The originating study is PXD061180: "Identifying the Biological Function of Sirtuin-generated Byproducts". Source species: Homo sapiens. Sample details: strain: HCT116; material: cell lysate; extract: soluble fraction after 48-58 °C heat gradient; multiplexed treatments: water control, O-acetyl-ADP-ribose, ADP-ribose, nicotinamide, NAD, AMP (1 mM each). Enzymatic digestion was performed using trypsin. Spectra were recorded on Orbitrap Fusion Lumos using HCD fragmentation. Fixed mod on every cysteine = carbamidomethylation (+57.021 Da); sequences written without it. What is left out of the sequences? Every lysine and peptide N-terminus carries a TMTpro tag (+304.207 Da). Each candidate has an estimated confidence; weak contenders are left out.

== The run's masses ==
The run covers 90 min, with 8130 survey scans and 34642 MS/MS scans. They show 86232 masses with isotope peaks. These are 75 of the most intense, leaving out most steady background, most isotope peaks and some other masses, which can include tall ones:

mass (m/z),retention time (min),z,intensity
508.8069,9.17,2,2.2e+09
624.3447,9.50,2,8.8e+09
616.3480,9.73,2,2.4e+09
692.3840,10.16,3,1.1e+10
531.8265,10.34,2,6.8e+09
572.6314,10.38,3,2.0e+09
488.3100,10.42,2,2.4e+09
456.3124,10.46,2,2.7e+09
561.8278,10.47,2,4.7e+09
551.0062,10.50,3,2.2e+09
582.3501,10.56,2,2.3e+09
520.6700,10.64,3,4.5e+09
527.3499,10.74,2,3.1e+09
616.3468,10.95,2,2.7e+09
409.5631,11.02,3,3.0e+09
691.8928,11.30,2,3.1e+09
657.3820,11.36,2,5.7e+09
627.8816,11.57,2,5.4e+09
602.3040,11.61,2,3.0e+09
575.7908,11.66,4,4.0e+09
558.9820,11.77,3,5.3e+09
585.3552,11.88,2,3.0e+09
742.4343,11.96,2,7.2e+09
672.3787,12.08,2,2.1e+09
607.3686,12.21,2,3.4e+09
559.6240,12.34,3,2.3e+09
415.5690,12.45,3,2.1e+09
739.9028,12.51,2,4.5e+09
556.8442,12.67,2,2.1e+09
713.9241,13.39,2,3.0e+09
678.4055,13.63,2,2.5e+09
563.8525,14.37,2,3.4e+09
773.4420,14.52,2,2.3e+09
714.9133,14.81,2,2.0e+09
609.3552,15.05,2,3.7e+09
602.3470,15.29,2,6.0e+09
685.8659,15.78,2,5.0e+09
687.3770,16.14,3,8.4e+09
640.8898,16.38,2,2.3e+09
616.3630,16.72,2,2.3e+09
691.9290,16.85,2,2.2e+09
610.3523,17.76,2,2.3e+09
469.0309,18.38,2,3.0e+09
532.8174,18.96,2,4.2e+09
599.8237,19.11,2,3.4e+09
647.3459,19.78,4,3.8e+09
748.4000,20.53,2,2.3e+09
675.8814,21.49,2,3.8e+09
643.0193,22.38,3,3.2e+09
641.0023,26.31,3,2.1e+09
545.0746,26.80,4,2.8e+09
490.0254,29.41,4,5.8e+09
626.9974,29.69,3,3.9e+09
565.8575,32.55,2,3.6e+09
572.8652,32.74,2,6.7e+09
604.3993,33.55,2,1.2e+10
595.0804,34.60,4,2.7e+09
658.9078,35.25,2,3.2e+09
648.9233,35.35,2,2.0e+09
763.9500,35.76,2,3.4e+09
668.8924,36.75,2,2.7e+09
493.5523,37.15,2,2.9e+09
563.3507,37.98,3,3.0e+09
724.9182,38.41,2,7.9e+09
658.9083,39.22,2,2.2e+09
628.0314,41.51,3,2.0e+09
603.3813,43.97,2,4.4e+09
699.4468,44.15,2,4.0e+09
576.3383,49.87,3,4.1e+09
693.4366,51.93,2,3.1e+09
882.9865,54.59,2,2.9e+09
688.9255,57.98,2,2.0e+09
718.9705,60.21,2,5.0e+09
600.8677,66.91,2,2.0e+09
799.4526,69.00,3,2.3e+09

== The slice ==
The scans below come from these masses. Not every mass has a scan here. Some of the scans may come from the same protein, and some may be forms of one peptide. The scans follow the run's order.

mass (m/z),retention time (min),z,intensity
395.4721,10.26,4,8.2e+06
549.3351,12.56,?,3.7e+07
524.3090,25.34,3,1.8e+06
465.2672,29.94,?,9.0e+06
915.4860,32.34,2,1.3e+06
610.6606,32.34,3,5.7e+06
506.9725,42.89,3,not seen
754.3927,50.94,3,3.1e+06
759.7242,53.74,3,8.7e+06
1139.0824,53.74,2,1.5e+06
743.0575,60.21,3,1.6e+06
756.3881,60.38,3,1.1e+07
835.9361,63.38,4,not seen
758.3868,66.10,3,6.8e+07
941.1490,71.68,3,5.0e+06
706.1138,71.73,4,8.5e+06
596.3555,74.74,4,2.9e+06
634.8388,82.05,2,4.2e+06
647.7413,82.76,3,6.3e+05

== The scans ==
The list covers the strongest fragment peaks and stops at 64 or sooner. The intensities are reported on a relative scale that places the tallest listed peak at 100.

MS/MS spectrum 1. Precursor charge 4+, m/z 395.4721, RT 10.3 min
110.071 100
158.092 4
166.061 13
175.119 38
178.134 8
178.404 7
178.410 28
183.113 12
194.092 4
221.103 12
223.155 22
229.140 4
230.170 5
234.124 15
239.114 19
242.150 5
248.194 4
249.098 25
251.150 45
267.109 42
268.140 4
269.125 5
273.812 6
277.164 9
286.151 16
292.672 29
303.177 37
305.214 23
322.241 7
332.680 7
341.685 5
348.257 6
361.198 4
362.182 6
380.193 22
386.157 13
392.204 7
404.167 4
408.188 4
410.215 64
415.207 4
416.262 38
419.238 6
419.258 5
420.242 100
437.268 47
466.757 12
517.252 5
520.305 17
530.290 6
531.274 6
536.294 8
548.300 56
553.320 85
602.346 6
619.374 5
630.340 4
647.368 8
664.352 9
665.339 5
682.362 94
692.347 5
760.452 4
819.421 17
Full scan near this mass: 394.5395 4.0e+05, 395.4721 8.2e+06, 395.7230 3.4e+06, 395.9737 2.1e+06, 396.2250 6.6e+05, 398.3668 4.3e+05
Top candidate: DQVLHEHIQR
Match probability: 99%
Alternatives: n/a
Source protein: GTPase-activating protein and VPS9 domain-containing protein 1 (GAPVD1, Q14C86)
Interpreted peaks: 110.07 [imm. H], 158.09 [y1-NH3], 175.12 [y1], 223.16 [int LH-CO], 239.11 [int HE-CO], 242.15 [int IQ], 249.10 [int HE-H2O], 251.15 [int LH], 267.11 [int HE], 273.81 [y6+++], 277.16 [y4++], 286.15 [y2-NH3], 303.18 [y2], 305.21 [whole tag], 332.68 [y5-H2O++], 341.69 [y5++], 362.18 [int LHE-H2O], 380.19 [int LHE], 386.16 [int HEH-H2O], 404.17 [int HEH], 410.22 [y6++], 416.26 [y3], 420.24 [b1], 466.76 [y7++], 517.25 [int LHEH], 520.31 [a2], 530.29 [b2-H2O], 531.27 [b2-NH3], 536.29 [y4-NH3], 548.30 [b2], 553.32 [y4], 619.37 [a3], 630.34 [b3-NH3], 647.37 [b3], 664.35 [y5-H2O], 665.34 [y5-NH3], 682.36 [y5], 760.45 [b4], 819.42 [y6]

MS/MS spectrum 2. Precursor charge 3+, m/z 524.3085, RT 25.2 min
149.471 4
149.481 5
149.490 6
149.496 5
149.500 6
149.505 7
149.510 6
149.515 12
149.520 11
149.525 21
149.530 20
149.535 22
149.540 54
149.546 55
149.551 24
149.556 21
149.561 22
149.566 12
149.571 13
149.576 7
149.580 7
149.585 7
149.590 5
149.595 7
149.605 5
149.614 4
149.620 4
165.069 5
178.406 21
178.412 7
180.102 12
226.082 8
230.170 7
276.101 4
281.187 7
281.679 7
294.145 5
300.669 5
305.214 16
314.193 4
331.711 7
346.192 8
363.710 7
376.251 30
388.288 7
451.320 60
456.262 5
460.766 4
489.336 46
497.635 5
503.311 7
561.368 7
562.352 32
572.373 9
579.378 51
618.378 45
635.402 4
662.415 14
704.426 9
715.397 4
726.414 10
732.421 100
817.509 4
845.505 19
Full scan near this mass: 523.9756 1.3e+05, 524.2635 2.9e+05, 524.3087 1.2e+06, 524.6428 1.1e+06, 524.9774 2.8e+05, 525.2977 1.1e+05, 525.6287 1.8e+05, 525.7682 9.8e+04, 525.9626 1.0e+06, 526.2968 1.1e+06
Top candidate: AIENLM[+15.9949]QK
Match probability: 99%
Alternatives: n/a
Source protein: Zinc-regulated GTPase metalloprotein activator 1E (ZNG1E, Q5RIA9) (or a close relative)
Interpreted peaks: 276.10 [int M[+15.9949]Q], 281.68 [y2-NH3++], 305.21 [whole tag], 331.71 [y3-CH4SO++], 363.71 [y3++], 376.25 [b1], 451.32 [y1], 489.34 [b2], 561.37 [y2-H2O], 562.35 [y2-NH3], 579.38 [y2], 618.38 [b3], 662.42 [y3-CH4SO], 704.43 [a4], 715.40 [b4-NH3], 726.41 [y3], 732.42 [b4], 817.51 [a5], 845.51 [b5]

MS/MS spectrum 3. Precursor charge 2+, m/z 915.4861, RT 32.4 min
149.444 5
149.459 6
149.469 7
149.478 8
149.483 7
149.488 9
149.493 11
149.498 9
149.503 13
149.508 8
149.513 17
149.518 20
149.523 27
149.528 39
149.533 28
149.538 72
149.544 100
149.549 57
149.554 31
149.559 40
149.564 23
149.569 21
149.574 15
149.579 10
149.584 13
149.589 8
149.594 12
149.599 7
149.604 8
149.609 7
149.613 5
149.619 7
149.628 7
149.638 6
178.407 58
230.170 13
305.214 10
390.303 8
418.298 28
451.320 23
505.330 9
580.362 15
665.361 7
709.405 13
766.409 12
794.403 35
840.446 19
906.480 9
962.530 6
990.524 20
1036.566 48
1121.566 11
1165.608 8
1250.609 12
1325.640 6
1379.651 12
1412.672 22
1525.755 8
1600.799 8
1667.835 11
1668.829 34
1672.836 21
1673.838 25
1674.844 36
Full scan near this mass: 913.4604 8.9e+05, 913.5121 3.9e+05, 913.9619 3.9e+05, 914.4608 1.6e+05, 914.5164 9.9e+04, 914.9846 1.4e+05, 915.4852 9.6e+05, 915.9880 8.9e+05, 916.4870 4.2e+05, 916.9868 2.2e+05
Top candidate: LSCEPVMEEK
Match probability: 99%
Alternatives: n/a
Source protein: Cdc42 effector protein 3 (CDC42EP3, Q9UKI2)
Interpreted peaks: 305.21 [whole tag], 390.30 [a1], 418.30 [b1], 451.32 [y1], 505.33 [b2], 580.36 [y2], 665.36 [b3], 709.41 [y3], 766.41 [a4], 794.40 [b4], 840.45 [y4], 906.48 [p-H2O++], 962.53 [a6], 990.52 [b6], 1036.57 [y6], 1121.57 [b7], 1165.61 [y7], 1250.61 [b8], 1325.64 [y8], 1379.65 [b9], 1412.67 [y9]

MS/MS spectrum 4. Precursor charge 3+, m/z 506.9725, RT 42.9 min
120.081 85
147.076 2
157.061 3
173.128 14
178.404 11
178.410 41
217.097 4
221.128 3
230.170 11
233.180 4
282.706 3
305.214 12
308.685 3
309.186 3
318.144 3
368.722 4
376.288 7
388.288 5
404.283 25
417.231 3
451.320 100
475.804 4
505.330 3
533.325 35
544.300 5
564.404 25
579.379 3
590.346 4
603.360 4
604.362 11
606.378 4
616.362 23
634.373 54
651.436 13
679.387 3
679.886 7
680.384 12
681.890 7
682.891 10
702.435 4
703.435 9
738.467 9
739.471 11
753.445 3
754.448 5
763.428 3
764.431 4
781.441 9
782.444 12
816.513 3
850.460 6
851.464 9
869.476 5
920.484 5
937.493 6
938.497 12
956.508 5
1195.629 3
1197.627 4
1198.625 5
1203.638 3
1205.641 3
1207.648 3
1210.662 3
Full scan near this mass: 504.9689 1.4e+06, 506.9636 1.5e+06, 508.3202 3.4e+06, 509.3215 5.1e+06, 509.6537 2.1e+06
Top candidate: VETFSSLK
Match probability: 99%
Alternatives: n/a
Source protein: Zinc finger C3HC-type protein 1 (ZC3HC1, Q86WB0)
Interpreted peaks: 120.08 [imm. F], 282.71 [y2++], 305.21 [whole tag], 376.29 [a1], 404.28 [b1], 451.32 [y1], 505.33 [a2], 533.33 [b2], 564.40 [y2], 606.38 [a3], 616.36 [b3-H2O], 634.37 [b3], 651.44 [y3], 738.47 [y4], 753.45 [a4], 763.43 [b4-H2O], 781.44 [b4], 850.46 [b5-H2O], 937.49 [b6-H2O]

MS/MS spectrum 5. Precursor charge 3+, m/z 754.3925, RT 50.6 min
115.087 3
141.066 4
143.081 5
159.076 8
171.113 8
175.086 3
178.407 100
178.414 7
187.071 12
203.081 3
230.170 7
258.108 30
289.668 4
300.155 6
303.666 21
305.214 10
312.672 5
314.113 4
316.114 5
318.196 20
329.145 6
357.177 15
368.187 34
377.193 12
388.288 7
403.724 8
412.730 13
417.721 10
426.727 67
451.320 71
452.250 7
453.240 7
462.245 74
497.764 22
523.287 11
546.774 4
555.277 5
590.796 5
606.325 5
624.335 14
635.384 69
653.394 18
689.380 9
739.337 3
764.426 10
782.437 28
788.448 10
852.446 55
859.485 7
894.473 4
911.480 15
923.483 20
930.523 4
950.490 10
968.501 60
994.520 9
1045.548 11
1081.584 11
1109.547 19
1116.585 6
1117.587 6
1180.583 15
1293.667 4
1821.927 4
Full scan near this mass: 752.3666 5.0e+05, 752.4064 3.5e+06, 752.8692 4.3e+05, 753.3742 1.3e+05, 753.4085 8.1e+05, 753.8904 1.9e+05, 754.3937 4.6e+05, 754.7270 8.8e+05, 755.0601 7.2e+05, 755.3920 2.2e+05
Top candidate: M[+15.9949]ATEVAADALGEEW[+15.9949]K
Match probability: 90%
Alternatives: n/a
Source protein: Small ribosomal subunit protein eS6 (RPS6, P62753)
Interpreted peaks: 258.11 [int AAD], 300.16 [int EVA], 305.21 [whole tag], 316.11 [int GEE], 329.15 [int AADA], 357.18 [int VAAD], 451.32 [y1], 452.25 [b1], 523.29 [b2], 606.33 [b3-H2O], 624.34 [b3], 635.38 [y2-H2O], 653.39 [y2], 689.38 [b4-CH4SO], 764.43 [y3-H2O], 782.44 [y3], 788.45 [b5-CH4SO], 852.45 [b5], 859.49 [b6-CH4SO], 911.48 [y4], 923.48 [b6], 930.52 [b7-CH4SO], 950.49 [y5-H2O], 968.50 [y5], 994.52 [b7], 1045.55 [b8-CH4SO], 1081.58 [y6], 1109.55 [b8], 1116.59 [b9-CH4SO], 1117.59 [b9-CH4SO iso1], 1180.58 [b9], 1293.67 [b10]

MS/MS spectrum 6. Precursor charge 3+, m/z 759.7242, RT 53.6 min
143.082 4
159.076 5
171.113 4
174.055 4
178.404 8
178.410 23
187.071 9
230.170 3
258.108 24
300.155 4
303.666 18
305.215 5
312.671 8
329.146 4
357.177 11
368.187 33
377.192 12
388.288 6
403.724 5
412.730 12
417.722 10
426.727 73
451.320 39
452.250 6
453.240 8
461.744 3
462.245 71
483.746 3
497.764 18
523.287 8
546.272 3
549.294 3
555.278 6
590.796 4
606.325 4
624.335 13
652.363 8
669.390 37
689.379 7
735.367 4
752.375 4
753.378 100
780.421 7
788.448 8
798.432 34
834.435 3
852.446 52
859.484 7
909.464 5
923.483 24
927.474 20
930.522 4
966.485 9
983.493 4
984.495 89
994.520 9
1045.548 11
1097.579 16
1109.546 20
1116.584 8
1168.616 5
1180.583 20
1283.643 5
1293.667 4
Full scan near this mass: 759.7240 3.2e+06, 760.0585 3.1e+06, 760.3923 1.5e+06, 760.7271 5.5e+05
Compared with scan 5, this peptide measures about 16.00 Da heavier. Shared peaks include scan 5's b3, b5, b6, b7, b8, b9, b10 and y1. Shifted by that mass: scan 5's y2 to 669.39, y3 to 798.43, y4 to 927.47, y5 to 984.50, y6 to 1097.58.
Top candidate: M[+15.9949]ATEVAADALGEEW[+31.9898]K
Match probability: 90%
Alternatives: n/a
Source protein: Small ribosomal subunit protein eS6 (RPS6, P62753)
Interpreted peaks: 143.08 [int AA], 159.08 [int AD-CO], 171.11 [int VA], 187.07 [int AD], 258.11 [int AAD], 300.16 [int EVA], 305.22 [whole tag], 329.15 [int AADA], 357.18 [int VAAD], 451.32 [y1], 452.25 [b1], 483.75 [y5-H2O++], 523.29 [b2], 549.29 [y6++], 606.33 [b3-H2O], 624.34 [b3], 652.36 [y2-NH3], 669.39 [y2], 689.38 [b4-CH4SO], 735.37 [b4-H2O], 753.38 [b4], 780.42 [y3-H2O], 788.45 [b5-CH4SO], 798.43 [y3], 834.44 [b5-H2O], 852.45 [b5], 859.48 [b6-CH4SO], 909.46 [y4-H2O], 923.48 [b6], 927.47 [y4], 930.52 [b7-CH4SO], 966.49 [y5-H2O], 984.50 [y5], 994.52 [b7], 1045.55 [b8-CH4SO], 1097.58 [y6], 1109.55 [b8], 1116.58 [b9-CH4SO], 1168.62 [y7], 1180.58 [b9], 1283.64 [y8], 1293.67 [b10]

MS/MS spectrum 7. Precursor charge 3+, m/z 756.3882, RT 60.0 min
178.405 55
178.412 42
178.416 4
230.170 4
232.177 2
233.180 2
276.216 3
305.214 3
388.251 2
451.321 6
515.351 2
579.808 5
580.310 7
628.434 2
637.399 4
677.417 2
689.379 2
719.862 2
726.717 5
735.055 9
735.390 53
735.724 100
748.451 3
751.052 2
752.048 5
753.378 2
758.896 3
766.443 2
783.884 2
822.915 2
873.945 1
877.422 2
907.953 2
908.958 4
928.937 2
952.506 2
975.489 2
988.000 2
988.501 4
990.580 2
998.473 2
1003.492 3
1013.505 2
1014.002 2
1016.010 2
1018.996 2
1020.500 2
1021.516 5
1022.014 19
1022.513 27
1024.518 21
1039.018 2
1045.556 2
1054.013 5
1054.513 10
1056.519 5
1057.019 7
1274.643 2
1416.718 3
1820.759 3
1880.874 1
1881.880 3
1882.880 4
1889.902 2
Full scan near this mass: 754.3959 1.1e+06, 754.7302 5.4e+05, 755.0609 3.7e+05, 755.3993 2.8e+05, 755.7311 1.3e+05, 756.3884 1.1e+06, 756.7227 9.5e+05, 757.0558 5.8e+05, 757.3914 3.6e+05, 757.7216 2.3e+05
Top candidate: M[+15.9949]ATEVAADALGEEWK with a sodium ion in place of a proton (+21.982 Da); the site is not settled
Match probability: 40%
Alternatives: n/a
Source protein: Small ribosomal subunit protein eS6 (RPS6, P62753), if the peptide is right
Interpreted peaks: 305.21 [whole tag], 451.32 [y1], 579.81 [y7++], 580.31 [y7++ iso1], 637.40 [y2], 689.38 [b4-CH4SO], 735.06 [p-CH4SO+++], 753.38 [b4], 766.44 [y3], 1045.56 [b8-CH4SO]

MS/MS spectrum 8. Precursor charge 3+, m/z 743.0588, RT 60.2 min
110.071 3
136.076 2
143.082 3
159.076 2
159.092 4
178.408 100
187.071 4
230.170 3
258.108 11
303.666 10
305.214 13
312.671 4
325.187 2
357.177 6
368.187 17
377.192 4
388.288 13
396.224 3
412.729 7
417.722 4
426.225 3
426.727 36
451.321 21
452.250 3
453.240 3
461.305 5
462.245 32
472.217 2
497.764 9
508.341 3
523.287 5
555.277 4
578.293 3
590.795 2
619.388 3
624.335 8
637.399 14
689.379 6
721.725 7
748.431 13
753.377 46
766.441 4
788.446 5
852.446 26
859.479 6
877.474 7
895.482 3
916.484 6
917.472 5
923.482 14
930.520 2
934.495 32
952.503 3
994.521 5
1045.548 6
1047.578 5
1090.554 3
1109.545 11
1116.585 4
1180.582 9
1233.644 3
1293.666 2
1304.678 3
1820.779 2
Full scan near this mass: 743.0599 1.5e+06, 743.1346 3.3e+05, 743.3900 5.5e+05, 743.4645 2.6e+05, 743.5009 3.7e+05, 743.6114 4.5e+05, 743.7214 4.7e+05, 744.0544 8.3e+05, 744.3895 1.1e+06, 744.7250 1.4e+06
Top candidate: none found

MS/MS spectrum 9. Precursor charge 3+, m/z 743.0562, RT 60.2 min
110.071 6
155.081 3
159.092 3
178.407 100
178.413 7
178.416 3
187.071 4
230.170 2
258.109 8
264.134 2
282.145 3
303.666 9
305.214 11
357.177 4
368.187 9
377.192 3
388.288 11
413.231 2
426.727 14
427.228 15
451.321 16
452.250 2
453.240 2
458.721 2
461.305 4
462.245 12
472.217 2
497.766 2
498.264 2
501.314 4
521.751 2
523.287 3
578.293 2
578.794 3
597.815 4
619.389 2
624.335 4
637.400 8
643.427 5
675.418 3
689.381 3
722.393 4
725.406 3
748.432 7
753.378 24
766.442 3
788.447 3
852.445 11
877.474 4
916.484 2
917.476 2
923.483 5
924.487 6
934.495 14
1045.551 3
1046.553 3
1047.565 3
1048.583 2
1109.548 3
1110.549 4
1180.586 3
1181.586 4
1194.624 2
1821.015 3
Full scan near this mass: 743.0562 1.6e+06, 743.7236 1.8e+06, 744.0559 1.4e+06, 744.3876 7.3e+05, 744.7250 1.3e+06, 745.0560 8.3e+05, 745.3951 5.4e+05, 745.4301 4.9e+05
Against scan 5, the neutral mass is about 34.01 Da lighter. Shared peaks include that scan's b1, b2, b3, b5, b6, b8, b9 and y1. Moved by the same mass: that scan's y4 to 877.47, y5 to 934.50.
Top candidate: M[+15.9949]ATEVAADALGE[-18.0106]EWK
Match probability: 75%
Alternatives: M[+15.9949]ATEVAADALGEE[-18.0106]WK (10%)
Source protein: Small ribosomal subunit protein eS6 (RPS6, P62753)
Interpreted peaks, assuming the first: 159.09 [imm. W], 258.11 [int AAD], 264.13 [int LGE[-18.0106]-H2O], 282.15 [int LGE[-18.0106]], 305.21 [whole tag], 357.18 [int VAAD], 451.32 [y1], 452.25 [b1], 523.29 [b2], 619.39 [y2-H2O], 624.34 [b3], 637.40 [y2], 689.38 [b4-CH4SO], 748.43 [y3-H2O], 753.38 [b4], 766.44 [y3], 788.45 [b5-CH4SO], 852.45 [b5], 877.47 [y4], 916.48 [y5-H2O], 917.48 [y5-NH3], 923.48 [b6], 924.49 [b6 iso1], 934.50 [y5], 1045.55 [b8-CH4SO], 1046.55 [b8-CH4SO iso1], 1047.57 [b8-CH4SO iso2], 1109.55 [b8], 1110.55 [b8 iso1], 1180.59 [b9], 1181.59 [b9 iso1]

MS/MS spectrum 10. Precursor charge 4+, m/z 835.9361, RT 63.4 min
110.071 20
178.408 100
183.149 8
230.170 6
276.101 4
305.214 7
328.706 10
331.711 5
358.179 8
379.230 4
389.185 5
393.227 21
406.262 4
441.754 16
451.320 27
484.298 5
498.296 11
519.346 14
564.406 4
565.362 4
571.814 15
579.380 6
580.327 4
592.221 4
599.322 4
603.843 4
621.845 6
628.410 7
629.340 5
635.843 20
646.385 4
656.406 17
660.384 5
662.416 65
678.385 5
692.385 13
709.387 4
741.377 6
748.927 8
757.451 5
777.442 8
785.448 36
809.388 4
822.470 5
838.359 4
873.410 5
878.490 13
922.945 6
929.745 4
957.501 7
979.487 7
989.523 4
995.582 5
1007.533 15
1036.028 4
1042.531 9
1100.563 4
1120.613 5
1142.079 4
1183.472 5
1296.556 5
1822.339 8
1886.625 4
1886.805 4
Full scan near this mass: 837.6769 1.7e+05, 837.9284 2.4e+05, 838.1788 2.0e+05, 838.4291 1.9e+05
Top candidate: TLHEPIM[+15.9949]QLLVEDEDHLETDPNK
Match probability: 99%
Alternatives: n/a
Source protein: GTPase-activating protein and VPS9 domain-containing protein 1 (GAPVD1, Q14C86)
Interpreted peaks: 110.07 [imm. H], 276.10 [int M[+15.9949]Q], 305.21 [whole tag], 328.71 [b3++], 331.71 [y3++], 358.18 [int PIM[+15.9949]], 389.19 [int IM[+15.9949]Q], 393.23 [b4++], 406.26 [b1], 441.75 [b5++], 451.32 [y1], 498.30 [b6++], 519.35 [b2], 565.36 [y2], 571.81 [b7++], 599.32 [int PIM[+15.9949]QL], 628.41 [a3], 629.34 [y8++], 635.84 [b8++], 656.41 [b3], 662.42 [y3], 692.39 [b9++], 748.93 [b10++], 757.45 [a4], 777.44 [y4], 785.45 [b4], 873.41 [y12++], 878.49 [y5], 922.95 [y13++], 979.49 [y14++], 989.52 [y6-H2O], 995.58 [b6], 1007.53 [y6], 1036.03 [y15++], 1042.53 [b15++], 1120.61 [y7]

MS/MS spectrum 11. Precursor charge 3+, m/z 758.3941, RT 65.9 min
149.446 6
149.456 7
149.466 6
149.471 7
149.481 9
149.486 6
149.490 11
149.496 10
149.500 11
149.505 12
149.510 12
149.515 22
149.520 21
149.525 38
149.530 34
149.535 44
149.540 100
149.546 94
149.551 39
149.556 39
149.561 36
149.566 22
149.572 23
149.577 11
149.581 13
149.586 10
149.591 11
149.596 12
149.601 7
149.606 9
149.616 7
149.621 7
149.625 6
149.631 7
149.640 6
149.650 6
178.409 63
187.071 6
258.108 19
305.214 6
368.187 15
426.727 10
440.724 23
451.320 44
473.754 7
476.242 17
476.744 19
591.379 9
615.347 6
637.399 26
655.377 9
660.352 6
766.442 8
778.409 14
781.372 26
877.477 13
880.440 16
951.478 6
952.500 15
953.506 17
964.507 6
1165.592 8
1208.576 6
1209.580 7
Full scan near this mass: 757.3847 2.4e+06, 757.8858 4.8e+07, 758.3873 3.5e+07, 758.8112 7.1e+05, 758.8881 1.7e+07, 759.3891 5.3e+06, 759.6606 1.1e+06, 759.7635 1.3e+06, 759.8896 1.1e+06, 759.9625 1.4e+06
Top candidate: M[+15.9949]AT[+27.9949]EVAADALGEEWK
Match probability: 40%
Alternatives: n/a
Source protein: Small ribosomal subunit protein eS6 (RPS6, P62753), if the peptide is right
Interpreted peaks: 305.21 [whole tag], 451.32 [y1], 637.40 [y2], 766.44 [y3], 781.37 [b4], 877.48 [y4-H2O], 880.44 [b5], 951.48 [b6], 952.50 [y5], 953.51 [y5 iso1], 1208.58 [b9], 1209.58 [b9 iso1]

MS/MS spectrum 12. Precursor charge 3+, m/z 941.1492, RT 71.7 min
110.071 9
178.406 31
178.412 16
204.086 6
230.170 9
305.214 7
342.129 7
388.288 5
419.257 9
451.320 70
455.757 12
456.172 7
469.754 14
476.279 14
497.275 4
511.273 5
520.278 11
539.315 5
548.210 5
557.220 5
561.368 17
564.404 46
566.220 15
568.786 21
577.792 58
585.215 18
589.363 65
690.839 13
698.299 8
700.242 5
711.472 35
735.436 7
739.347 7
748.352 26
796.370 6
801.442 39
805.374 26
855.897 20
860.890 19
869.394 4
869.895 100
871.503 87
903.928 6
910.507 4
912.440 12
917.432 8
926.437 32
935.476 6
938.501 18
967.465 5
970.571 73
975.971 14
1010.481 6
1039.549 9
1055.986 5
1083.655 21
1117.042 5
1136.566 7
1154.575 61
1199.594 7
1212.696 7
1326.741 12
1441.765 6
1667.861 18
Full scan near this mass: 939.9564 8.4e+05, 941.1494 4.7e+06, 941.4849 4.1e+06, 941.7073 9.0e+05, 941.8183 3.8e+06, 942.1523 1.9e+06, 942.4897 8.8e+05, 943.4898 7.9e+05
Top candidate: NGLPDHTDPEDNEIVCFLK
Match probability: 99%
Alternatives: n/a
Source protein: GTPase-activating protein and VPS9 domain-containing protein 1 (GAPVD1, Q14C86)
Interpreted peaks: 110.07 [imm. H], 305.21 [whole tag], 342.13 [int DPE], 419.26 [b1], 451.32 [y1], 456.17 [int PEDN], 469.75 [b6++], 476.28 [b2], 511.27 [b7-H2O++], 520.28 [b7++], 561.37 [a3], 564.40 [y2], 566.22 [int PDHTD], 568.79 [b8-H2O++], 577.79 [b8++], 585.22 [int PEDNE], 589.36 [b3], 690.84 [b10++], 698.30 [int PEDNEI], 711.47 [y3], 739.35 [b11-H2O++], 748.35 [b11++], 796.37 [b12-H2O++], 801.44 [b5], 805.37 [b12++], 860.89 [b13-H2O++], 869.90 [b13++], 871.50 [y4], 910.51 [a6], 917.43 [b14-H2O++], 926.44 [b14++], 935.48 [p-NH3+++], 938.50 [b6], 967.47 [b15-NH3++], 970.57 [y5], 975.97 [b15++], 1039.55 [b7], 1055.99 [b16++], 1083.66 [y6], 1117.04 [y16++], 1136.57 [b8-H2O], 1154.58 [b8], 1212.70 [y7], 1326.74 [y8], 1441.77 [y9], 1667.86 [y11]

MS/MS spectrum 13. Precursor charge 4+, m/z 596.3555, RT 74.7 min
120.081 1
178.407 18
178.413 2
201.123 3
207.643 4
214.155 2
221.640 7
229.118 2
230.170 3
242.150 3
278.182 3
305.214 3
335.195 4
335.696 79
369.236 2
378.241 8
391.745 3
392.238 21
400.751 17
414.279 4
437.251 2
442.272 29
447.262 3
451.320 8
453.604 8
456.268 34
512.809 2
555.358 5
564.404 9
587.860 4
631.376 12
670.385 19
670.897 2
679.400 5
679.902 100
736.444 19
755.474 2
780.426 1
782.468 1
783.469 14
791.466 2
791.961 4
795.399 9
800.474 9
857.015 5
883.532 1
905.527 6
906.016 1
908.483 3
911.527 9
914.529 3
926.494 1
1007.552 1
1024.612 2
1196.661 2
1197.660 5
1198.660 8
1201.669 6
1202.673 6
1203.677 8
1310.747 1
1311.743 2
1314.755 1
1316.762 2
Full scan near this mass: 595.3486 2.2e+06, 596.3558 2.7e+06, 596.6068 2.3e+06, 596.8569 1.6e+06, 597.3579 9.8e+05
Top candidate: HLDLQLPSLRPEDLK
Match probability: 99%
Alternatives: n/a
Source protein: Zinc finger C3HC-type protein 1 (ZC3HC1, Q86WB0)
Interpreted peaks: 201.12 [int SL], 214.16 [int LQ-CO], 221.64 [b1++], 229.12 [int LD], 242.15 [int LQ], 278.18 [b2++], 305.21 [whole tag], 335.70 [b3++], 392.24 [b4++], 414.28 [a1], 442.27 [b1], 447.26 [b5-H2O++], 451.32 [y1], 453.60 [y9+++], 456.27 [b5++], 512.81 [b6++], 555.36 [b2], 564.40 [y2], 587.86 [y7++], 631.38 [y8++], 670.39 [b3], 670.90 [y9-H2O++], 679.90 [y9++], 736.44 [y10++], 755.47 [a4], 783.47 [b4], 791.47 [y11-H2O++], 791.96 [y11-NH3++], 800.47 [y11++], 857.02 [y12++], 883.53 [a5], 905.53 [y5], 906.02 [y13-NH3++], 911.53 [b5], 914.53 [y13++], 1024.61 [b6]

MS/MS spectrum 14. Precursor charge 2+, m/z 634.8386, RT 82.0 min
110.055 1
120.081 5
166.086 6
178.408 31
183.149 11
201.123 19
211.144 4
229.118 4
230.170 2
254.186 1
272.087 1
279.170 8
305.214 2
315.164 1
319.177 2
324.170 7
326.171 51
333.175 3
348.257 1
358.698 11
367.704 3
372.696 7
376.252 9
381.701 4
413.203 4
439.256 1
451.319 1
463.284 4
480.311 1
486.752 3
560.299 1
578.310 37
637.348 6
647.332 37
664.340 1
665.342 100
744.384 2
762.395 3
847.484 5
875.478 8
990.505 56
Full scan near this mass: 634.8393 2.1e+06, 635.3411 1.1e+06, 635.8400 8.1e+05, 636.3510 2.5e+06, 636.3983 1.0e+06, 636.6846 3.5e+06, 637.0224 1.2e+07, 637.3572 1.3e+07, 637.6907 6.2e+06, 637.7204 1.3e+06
Top candidate: ASDSPIDLF
Match probability: 99%
Alternatives: n/a
Source protein: Guanine deaminase (GDA, Q9Y2T3)
Interpreted peaks: 120.08 [imm. F], 166.09 [y1], 183.15 [int PI-CO], 201.12 [int ID-CO], 211.14 [int PI], 229.12 [int ID], 279.17 [y2], 305.21 [whole tag], 326.17 [int PID], 348.26 [a1], 376.25 [b1], 413.20 [int DSPI], 439.26 [int PIDL], 463.28 [b2], 560.30 [b3-H2O], 578.31 [b3], 637.35 [a4], 647.33 [b4-H2O], 665.34 [b4], 744.38 [b5-H2O], 762.40 [b5], 847.48 [a6], 875.48 [b6], 990.51 [b7]

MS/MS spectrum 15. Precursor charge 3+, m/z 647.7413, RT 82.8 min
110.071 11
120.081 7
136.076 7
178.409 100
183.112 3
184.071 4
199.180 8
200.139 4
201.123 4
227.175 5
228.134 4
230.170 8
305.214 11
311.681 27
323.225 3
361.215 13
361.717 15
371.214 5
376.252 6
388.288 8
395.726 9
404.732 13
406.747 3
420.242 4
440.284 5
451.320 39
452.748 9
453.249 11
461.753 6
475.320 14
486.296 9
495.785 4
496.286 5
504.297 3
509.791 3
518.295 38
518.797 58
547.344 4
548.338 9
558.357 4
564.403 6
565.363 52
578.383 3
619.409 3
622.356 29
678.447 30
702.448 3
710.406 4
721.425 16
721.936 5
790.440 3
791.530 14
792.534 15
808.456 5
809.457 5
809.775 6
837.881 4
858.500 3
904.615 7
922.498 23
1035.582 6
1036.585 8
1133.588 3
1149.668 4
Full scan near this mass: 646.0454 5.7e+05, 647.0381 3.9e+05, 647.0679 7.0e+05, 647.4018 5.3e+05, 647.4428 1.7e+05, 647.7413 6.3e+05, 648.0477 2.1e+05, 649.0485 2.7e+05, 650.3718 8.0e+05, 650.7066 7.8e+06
Top candidate: AVM[+15.9949]VSNILLINK at M+2
Match probability: 90%
Alternatives: n/a
Source protein: Guanine deaminase (GDA, Q9Y2T3)
Interpreted peaks: 305.21 [whole tag], 376.25 [b1], 451.32 [y1], 475.32 [b2], 548.34 [y2-NH3], 558.36 [b3-CH4SO], 565.36 [y2], 622.36 [b3], 678.45 [y3], 721.43 [b4], 790.44 [b5-H2O], 791.53 [y4], 792.53 [y4 iso1], 808.46 [b5], 809.46 [b5 iso1], 858.50 [b6-CH4SO], 904.62 [y5], 922.50 [b6], 1035.58 [b7], 1036.59 [b7 iso1]

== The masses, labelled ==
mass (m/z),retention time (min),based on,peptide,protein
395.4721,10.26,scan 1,DQVLHEHIQR,GAPVD1
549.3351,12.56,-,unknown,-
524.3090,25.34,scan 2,AIENLM[+15.9949]QK,ZNG1E (or a close relative)
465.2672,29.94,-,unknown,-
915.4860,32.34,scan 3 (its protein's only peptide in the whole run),LSCEPVMEEK,CDC42EP3 (rests on one peptide)
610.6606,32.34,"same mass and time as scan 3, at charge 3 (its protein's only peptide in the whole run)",LSCEPVMEEK,CDC42EP3 (rests on one peptide)
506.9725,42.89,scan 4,VETFSSLK,ZC3HC1
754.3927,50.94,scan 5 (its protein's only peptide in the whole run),M[+15.9949]ATEVAADALGEEW[+15.9949]K,RPS6 (rests on one peptide)
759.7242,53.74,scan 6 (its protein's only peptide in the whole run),M[+15.9949]ATEVAADALGEEW[+31.9898]K,RPS6 (rests on one peptide)
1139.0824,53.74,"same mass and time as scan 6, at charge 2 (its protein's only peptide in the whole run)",M[+15.9949]ATEVAADALGEEW[+31.9898]K,RPS6 (rests on one peptide)
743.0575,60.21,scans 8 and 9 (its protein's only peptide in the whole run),M[+15.9949]ATEVAADALGE[-18.0106]EWK (site uncertain),RPS6 (rests on one peptide)
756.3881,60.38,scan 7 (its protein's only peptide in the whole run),M[+15.9949]ATEVAADALGEEWK with a sodium ion in place of a proton (+21.982 Da); the site is not settled (only a guess),"RPS6, if the peptide is right (rests on one peptide)"
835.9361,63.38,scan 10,TLHEPIM[+15.9949]QLLVEDEDHLETDPNK,GAPVD1
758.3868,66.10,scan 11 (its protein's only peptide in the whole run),M[+15.9949]AT[+27.9949]EVAADALGEEWK (only a guess),"RPS6, if the peptide is right (rests on one peptide)"
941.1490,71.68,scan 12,NGLPDHTDPEDNEIVCFLK,GAPVD1
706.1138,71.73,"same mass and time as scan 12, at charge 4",NGLPDHTDPEDNEIVCFLK,GAPVD1
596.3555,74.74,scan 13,HLDLQLPSLRPEDLK,ZC3HC1
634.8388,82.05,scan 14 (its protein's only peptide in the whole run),ASDSPIDLF,GDA (rests on one peptide)
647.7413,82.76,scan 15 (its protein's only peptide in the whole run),AVM[+15.9949]VSNILLINK at M+2,GDA (rests on one peptide)

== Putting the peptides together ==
- Scans 1, 10 and 12: 3 peptides of GTPase-activating protein and VPS9 domain-containing protein 1 (GAPVD1, Q14C86). These scans cover residues 199-221, 1145-1163 and 1341-1350 of its 1478 residues.
- Scans 4 and 13: 2 peptides of Zinc finger C3HC-type protein 1 (ZC3HC1, Q86WB0). These scans cover residues 82-89 and 191-205 of its 502 residues.
- Scans 14 and 15: 2 peptides of Guanine deaminase (GDA, Q9Y2T3). These scans cover residues 346-357 and 404-412 of its 454 residues.